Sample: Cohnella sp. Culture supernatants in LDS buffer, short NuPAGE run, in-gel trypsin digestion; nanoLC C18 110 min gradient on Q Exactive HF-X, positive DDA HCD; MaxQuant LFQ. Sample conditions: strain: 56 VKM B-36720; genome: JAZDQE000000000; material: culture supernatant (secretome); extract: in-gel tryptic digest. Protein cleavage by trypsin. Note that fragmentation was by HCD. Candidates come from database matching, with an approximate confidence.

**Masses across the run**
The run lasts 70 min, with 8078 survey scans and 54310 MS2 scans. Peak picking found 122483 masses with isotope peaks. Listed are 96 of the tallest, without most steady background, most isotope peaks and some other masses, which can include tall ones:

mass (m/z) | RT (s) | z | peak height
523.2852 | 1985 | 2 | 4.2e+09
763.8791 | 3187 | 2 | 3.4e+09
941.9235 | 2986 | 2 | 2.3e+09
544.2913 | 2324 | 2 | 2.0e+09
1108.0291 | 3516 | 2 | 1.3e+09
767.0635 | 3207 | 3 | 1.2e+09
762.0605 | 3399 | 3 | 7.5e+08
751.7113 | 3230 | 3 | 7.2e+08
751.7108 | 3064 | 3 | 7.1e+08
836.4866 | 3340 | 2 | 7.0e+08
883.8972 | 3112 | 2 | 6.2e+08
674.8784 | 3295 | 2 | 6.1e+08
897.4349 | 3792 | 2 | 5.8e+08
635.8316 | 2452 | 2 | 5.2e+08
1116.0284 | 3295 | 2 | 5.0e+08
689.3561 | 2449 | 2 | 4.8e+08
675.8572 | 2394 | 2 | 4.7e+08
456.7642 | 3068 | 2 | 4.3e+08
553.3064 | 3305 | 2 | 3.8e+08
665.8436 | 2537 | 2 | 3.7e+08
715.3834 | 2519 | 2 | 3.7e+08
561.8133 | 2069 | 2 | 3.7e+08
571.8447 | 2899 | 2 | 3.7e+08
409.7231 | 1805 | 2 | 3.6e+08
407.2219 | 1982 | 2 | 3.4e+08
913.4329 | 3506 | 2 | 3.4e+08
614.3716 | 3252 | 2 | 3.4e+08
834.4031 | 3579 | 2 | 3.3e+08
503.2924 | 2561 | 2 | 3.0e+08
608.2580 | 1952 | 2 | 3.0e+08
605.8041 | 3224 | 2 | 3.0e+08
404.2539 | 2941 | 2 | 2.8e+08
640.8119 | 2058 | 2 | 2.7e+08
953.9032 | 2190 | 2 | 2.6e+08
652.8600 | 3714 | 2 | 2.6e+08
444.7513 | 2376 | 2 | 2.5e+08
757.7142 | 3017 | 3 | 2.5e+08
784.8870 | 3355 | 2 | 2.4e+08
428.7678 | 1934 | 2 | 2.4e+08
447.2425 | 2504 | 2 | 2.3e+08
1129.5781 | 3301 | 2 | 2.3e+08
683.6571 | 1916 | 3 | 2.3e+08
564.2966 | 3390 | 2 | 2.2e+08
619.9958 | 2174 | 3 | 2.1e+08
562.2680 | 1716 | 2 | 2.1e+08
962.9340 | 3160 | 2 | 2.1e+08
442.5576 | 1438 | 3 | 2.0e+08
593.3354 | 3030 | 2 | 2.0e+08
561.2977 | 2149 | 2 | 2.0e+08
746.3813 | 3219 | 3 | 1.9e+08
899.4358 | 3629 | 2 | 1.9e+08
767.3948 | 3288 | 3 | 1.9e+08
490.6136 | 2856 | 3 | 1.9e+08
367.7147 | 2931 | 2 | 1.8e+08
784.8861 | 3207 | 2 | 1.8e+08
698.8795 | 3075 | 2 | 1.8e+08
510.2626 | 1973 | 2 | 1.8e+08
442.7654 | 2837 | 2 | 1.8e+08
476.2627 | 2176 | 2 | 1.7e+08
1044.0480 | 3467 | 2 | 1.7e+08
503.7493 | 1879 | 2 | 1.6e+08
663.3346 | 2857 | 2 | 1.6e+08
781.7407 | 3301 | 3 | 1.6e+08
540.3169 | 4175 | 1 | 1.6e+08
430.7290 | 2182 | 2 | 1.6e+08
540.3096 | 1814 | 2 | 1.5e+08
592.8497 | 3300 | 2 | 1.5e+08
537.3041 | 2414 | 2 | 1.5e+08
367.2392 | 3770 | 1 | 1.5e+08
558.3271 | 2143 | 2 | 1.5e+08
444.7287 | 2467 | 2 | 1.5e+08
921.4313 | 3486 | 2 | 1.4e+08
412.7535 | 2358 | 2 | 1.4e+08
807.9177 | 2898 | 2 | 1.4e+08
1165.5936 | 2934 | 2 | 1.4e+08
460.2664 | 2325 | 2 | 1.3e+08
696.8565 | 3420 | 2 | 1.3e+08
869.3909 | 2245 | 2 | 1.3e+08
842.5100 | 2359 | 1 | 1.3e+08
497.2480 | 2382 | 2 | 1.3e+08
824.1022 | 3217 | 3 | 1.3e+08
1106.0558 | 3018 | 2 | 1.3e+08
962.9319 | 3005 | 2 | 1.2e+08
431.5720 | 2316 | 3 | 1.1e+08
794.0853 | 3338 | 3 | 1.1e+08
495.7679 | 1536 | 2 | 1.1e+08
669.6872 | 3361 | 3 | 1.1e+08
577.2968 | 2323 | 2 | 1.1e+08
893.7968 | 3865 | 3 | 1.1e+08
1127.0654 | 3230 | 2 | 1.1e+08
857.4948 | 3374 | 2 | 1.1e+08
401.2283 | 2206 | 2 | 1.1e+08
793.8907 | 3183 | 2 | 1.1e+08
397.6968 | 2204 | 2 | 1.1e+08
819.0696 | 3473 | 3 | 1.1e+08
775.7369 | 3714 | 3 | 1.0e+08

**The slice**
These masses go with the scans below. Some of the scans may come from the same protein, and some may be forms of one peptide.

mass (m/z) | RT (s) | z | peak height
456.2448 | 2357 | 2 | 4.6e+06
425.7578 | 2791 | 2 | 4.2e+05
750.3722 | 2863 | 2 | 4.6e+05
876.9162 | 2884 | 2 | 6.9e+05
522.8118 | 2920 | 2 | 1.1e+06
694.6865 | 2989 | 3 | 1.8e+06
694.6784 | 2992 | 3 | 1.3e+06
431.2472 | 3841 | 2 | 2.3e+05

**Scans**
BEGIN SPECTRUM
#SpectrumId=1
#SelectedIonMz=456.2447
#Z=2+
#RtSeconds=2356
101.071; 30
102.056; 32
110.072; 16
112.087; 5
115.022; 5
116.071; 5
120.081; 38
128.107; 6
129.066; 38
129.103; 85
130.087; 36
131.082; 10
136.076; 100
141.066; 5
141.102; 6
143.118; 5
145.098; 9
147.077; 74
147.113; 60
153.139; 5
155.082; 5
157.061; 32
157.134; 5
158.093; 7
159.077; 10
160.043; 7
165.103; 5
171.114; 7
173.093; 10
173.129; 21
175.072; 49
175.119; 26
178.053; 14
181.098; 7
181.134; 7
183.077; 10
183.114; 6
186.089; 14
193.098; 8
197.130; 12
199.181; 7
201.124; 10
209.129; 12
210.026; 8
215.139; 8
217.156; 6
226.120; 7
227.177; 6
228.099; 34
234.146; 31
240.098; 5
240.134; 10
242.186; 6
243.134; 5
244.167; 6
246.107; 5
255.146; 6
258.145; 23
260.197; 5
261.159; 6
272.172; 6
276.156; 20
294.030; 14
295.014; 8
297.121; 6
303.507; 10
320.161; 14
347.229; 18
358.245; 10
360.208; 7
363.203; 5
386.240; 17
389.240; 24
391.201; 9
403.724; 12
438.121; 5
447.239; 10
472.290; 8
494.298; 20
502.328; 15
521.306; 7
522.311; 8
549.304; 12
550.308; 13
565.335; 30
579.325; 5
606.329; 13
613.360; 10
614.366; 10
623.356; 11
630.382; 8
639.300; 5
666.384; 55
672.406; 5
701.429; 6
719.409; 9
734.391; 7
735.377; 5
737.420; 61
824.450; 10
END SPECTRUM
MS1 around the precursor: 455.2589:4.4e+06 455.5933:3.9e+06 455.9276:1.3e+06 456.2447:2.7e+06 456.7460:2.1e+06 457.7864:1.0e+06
Fragment assignments: y1 +K 147.11; y2 +S 234.15; y3 +L 347.23; y4 +F 494.30; y5 +A 565.34; y6 +T 666.38; y7 +A 737.42; y8 +S 824.45; b2 +SS 175.07; b3 +A 246.11; y1-H2O 129.10; y1-NH3 130.09; y7-H2O 719.41; y7-H2O^2 360.21; y8-H2O^2 403.72; b2-H2O 157.06; b3-H2O 228.10; a2 147.08; precursor-H2O^2 447.24; TAF internal 320.16; ATAF internal 391.20; immonium F 120.08
Putative peptide: SSATAFLSK - 99%
Protein: Response regulator transcription factor (KB449_10745, A0ABT6THM3, Cohnella hashimotonis)
Probable co-eluting peptide: KISGYGQQLLEK, 3+, precursor 455.26. Ions: b2 242.19; y2 276.16; b4 386.24; y3 389.24; y4 502.33; b5 549.30; b6 606.33; y5 630.38

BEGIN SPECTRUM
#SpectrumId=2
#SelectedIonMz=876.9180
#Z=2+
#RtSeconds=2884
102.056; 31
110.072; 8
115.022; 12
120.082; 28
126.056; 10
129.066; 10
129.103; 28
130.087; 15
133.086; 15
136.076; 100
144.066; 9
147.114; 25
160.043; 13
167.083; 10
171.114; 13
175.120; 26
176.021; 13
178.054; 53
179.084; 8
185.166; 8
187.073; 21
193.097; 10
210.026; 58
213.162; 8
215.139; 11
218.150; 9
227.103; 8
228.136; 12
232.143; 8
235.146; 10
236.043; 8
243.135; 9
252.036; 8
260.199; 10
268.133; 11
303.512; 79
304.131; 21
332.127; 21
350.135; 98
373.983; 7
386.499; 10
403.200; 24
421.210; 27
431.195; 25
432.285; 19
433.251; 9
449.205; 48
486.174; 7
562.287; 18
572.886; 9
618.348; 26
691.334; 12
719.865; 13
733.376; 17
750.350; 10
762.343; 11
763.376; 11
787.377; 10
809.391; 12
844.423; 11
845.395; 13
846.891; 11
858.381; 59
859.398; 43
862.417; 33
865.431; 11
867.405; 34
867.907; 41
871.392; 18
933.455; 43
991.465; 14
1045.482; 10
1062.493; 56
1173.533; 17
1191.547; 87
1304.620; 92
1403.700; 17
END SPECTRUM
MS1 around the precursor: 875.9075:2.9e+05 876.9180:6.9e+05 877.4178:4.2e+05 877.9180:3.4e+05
Fragment assignments: y1 +K 147.11; y2 +L 260.20; y4 +TA 432.29; y6 +GE 618.35; y7 +D 733.38; y8 +E 862.42; y9 +A 933.46; y10 +E 1062.49; y11 +E 1191.55; y12 +I 1304.62; y13 +V 1403.70; b2 +EG 187.07; b3 +Y 350.14; b4 +V 449.21; b5 +I 562.29; b6 +E 691.33; y1-H2O 129.10; y1-NH3 130.09; y8-NH3 845.40; y10-NH3 1045.48; y11-H2O 1173.53; b3-H2O 332.13; b4-H2O 431.20; a1 102.06; a4 421.21; precursor-H2O^2 867.91; VI-CO internal 185.17; VI internal 213.16; IE-CO internal 215.14; IE internal 243.14; immonium Y 136.08
Putative peptide: EGYVIEEAEDGETALK - 99%
Protein: Response regulator transcription factor (KB449_10745, A0ABT6THM3, Cohnella hashimotonis)

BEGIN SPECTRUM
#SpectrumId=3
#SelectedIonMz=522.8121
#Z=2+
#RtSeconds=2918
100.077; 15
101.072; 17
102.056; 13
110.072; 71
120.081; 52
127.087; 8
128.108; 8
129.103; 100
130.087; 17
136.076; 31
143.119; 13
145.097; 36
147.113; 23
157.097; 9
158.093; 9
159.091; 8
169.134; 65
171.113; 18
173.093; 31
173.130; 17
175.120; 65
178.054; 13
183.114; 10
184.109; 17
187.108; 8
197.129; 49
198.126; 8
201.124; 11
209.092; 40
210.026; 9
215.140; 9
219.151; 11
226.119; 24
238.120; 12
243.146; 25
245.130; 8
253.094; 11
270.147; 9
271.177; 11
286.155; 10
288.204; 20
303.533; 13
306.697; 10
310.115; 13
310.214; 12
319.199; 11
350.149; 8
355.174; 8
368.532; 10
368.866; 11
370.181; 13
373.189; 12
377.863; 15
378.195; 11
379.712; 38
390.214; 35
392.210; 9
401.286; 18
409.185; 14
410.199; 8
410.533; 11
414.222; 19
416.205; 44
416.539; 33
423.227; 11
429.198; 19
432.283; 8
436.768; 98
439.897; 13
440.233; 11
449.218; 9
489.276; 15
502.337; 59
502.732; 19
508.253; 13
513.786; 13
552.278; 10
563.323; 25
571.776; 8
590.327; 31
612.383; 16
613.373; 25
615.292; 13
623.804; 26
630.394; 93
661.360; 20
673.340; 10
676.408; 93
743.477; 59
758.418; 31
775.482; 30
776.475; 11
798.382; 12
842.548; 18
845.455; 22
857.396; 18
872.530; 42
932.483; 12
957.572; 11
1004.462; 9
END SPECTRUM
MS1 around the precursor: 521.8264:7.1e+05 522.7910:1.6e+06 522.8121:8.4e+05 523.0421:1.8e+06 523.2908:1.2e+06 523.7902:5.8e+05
Fragment assignments: y1 +K 147.11; y3 +TA 319.20; y4 +L 432.28; y5 +M 563.32; y6 +I 676.41; y7 +V 775.48; y8 +P 872.53; y8^2 436.77; b2 +AT 173.09; b3 +P 270.15; y1-H2O 129.10; y1-NH3 130.09; y2-NH3 201.12; a2 145.10
Putative peptide: ATPVIMLTAK - 70% / ATPVLMLTAK - 25%
Protein: Response regulator transcription factor (KB449_10745, A0ABT6THM3, Cohnella hashimotonis)

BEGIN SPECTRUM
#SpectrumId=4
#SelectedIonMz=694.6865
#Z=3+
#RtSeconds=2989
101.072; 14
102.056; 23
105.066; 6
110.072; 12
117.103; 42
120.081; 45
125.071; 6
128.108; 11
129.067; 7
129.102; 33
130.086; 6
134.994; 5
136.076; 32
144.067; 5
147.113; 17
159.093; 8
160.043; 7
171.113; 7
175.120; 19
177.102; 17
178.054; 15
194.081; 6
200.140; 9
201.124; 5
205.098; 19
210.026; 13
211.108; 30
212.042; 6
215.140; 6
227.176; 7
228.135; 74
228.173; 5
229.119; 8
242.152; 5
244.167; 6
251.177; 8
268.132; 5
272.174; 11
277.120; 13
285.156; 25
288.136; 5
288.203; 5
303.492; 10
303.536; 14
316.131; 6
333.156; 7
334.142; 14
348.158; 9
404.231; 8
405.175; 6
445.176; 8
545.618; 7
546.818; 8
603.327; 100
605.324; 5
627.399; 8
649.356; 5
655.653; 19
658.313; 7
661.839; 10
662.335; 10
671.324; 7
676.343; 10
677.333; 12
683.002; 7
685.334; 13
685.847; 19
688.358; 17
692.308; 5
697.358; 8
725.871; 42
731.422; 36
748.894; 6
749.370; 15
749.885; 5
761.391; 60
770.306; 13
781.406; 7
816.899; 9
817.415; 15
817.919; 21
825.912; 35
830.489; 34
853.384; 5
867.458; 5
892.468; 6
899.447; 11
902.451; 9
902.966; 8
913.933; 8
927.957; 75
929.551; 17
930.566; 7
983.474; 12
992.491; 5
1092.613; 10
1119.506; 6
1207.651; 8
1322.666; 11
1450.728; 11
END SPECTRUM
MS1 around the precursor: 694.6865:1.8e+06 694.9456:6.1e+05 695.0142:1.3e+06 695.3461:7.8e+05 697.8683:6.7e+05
Fragment assignments: y1 +R 175.12; y2 +P 272.17; y5 +PFS 603.33; y6 +K 731.42; y7 +V 830.49; y8 +V 929.55; y9 +Y 1092.61; y9^2 546.82; y10 +D 1207.65; y11 +D 1322.67; y11^2 661.84; y12^2 +A 697.36; y13 +G 1450.73; y13^2 725.87; y14^2 +A 761.39; y15^2 +E 825.91; y16^2 +F 899.45; y17^2 +G 927.96; b2 +VQ 228.14; b3 +G 285.16; y12-H2O^2 688.36; y15-H2O^2 816.90; y18-NH3^2 983.47; b2-NH3 211.11; b3-NH3 268.13; b7-H2O 671.32; a2 200.14; AG internal 129.07; GF-CO internal 177.10; GF internal 205.10; VK internal 228.17; FE internal 277.12; GFE-H2O internal 316.13; QGF internal 333.16; GFE internal 334.14; FEA internal 348.16; GFEA internal 405.18; immonium Q 101.07; immonium E 102.06; immonium F 120.08; immonium Y 136.08; y11^2 M+1 662.34
Putative peptide: VQGFEAGADDYVVKPFSPR - 99%
Protein: Response regulator transcription factor (KB449_10745, A0ABT6THM3, Cohnella hashimotonis)

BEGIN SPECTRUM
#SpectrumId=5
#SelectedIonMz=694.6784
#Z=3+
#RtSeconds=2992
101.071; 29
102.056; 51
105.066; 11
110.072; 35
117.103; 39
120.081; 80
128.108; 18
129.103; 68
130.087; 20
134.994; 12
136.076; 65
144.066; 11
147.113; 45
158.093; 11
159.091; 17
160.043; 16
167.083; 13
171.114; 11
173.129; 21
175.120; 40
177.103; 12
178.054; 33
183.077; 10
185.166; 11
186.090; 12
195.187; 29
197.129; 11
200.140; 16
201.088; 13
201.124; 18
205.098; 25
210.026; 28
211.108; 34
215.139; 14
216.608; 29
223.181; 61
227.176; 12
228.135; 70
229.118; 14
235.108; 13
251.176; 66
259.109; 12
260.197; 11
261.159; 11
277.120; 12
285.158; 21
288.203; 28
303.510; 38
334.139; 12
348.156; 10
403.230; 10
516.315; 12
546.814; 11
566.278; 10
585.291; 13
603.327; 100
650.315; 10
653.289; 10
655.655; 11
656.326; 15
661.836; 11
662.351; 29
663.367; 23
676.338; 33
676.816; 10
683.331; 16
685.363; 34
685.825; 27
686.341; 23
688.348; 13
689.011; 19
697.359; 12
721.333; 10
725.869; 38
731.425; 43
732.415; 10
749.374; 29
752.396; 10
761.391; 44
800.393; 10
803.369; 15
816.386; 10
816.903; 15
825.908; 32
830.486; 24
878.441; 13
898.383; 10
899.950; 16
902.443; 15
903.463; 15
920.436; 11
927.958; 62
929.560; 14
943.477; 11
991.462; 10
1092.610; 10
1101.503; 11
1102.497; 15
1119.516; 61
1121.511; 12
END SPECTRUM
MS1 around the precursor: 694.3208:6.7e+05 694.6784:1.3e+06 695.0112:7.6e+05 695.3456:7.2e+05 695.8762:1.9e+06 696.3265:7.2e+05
The same precursor as scan 4 and at about the same time. Recurring here: scan 4's y9, y9^2, y11^2, y12^2, y13^2, y14^2, y15^2 and y17^2.
Fragment assignments: y1 +R 175.12; y5 603.33; y6 +K 731.43; y7 +V 830.49; y8 +V 929.56; y9 +Y 1092.61; y9^2 546.81; y11^2 +DD 661.84; y12^2 +A 697.36; y13^2 +G 725.87; y14^2 +A 761.39; y15^2 +E 825.91; y17^2 +GF 927.96; b2 +VQ 228.14; b3 +G 285.16; y1-NH3 158.09; y12-H2O^2 688.35; y15-H2O^2 816.90; b2-NH3 211.11; a2 200.14; precursor-NH3^3 689.01; GFE internal 334.14; FEA internal 348.16; immonium Q 101.07; immonium E 102.06; immonium F 120.08; immonium Y 136.08
Putative peptide: VQGFEAGADDYVVKPFSPR - 90%
Protein: Response regulator transcription factor (KB449_10745, A0ABT6THM3, Cohnella hashimotonis)

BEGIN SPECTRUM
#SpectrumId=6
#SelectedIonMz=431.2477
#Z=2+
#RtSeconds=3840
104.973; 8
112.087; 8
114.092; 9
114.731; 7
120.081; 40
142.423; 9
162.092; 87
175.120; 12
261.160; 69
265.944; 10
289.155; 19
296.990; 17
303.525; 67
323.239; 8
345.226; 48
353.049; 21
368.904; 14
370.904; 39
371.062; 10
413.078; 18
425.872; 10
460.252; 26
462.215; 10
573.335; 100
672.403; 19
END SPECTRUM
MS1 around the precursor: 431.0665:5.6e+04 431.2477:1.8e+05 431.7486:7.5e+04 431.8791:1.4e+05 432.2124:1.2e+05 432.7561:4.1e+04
Fragment assignments: -
Putative peptide: none found

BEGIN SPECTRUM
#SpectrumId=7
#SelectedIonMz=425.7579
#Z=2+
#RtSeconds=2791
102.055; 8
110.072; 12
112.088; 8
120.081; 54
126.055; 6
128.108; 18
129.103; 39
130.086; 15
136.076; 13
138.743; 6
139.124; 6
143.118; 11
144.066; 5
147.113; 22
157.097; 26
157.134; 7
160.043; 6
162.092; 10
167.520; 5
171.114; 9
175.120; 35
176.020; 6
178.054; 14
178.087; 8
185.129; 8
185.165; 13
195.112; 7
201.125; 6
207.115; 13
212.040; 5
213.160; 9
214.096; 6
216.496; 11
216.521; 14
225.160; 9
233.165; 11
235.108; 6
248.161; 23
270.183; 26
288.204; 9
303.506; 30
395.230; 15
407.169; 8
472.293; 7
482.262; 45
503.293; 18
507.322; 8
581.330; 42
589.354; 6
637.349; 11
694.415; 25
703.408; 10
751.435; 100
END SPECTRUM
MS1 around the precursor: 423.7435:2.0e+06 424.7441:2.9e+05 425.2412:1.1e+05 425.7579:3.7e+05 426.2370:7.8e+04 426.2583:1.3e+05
Fragment assignments: y1 +K 147.11; y2 +T 248.16; y3 +F 395.23; y4 +S 482.26; y5 +V 581.33; y6 +L 694.42; y7 +G 751.44; b2 +VG 157.10; b3 +L 270.18; y1-NH3 130.09; a2 129.10; GL-CO internal 143.12; GL internal 171.11; LV-CO internal 185.17; SF-CO internal 207.12; LV internal 213.16; SF internal 235.11; immonium F 120.08
Putative peptide: VGLVSFTK - 99%
Protein: SDR family oxidoreductase (KB449_04825, A0ABT6TBQ3, Cohnella hashimotonis)

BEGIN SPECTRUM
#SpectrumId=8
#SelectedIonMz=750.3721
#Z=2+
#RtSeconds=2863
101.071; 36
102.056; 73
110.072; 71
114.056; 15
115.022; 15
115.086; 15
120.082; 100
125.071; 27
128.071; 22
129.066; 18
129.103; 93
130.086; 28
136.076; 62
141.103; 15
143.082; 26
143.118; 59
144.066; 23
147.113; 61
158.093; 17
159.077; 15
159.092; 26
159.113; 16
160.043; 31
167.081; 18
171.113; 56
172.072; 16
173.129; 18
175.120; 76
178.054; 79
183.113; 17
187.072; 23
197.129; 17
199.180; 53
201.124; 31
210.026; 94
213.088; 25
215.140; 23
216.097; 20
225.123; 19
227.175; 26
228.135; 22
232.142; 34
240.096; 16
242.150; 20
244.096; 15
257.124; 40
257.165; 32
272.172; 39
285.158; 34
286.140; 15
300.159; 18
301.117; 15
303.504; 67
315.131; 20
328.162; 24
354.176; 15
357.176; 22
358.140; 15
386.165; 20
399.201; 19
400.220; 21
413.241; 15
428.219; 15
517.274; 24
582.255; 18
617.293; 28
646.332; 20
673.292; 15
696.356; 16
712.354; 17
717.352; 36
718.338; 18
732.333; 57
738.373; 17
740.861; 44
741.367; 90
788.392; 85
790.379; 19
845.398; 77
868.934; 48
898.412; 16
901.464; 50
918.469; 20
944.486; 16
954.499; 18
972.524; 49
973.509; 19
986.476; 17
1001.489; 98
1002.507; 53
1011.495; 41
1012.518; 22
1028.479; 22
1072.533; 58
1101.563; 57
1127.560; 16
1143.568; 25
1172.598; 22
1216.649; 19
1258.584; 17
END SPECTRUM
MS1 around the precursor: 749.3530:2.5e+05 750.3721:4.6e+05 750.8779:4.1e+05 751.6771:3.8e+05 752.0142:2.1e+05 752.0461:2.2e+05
Fragment assignments: y1 +R 175.12; y2 +P 272.17; y5 +EES 617.29; y7 +LD 845.40; y8 +V 944.49; y9 +G 1001.49; y10 +A 1072.53; y11 +A 1143.57; y12 +D 1258.58; b2 +GI 171.11; b3 +A 242.15; b4 +D 357.18; b5 +A 428.22; y1-NH3 158.09; a2 143.12; a5 400.22; precursor-H2O^2 741.37; AGV internal 228.14; DAAG internal 315.13; immonium E 102.06
Putative peptide: GIADAAGVLDEESPR - 99%
Protein: SDR family oxidoreductase (KB449_04825, A0ABT6TBQ3, Cohnella hashimotonis)

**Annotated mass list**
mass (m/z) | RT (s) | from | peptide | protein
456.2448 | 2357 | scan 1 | SSATAFLSK | Response regulator transcription factor (A0ABT6THM3)
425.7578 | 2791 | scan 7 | VGLVSFTK | SDR family oxidoreductase (A0ABT6TBQ3)
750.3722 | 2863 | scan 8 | GIADAAGVLDEESPR | SDR family oxidoreductase (A0ABT6TBQ3)
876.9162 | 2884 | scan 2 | EGYVIEEAEDGETALK | Response regulator transcription factor (A0ABT6THM3)
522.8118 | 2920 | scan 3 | ATPVIMLTAK (I or L uncertain) | Response regulator transcription factor (A0ABT6THM3)
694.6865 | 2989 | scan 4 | VQGFEAGADDYVVKPFSPR | Response regulator transcription factor (A0ABT6THM3)
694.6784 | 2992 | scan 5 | VQGFEAGADDYVVKPFSPR | Response regulator transcription factor (A0ABT6THM3)
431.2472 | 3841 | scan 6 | unassigned | -

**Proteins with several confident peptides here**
- Scans 1, 2, 3, 4 and 5: 4 peptides of Response regulator transcription factor (KB449_10745, A0ABT6THM3, Cohnella hashimotonis). These scans cover residues 28-43, 76-85, 92-110 and 123-131 of its 238 residues.
- Scans 7 and 8: 2 peptides of SDR family oxidoreductase (KB449_04825, A0ABT6TBQ3, Cohnella hashimotonis). These scans cover residues 162-169 and 198-212 of its 260 residues.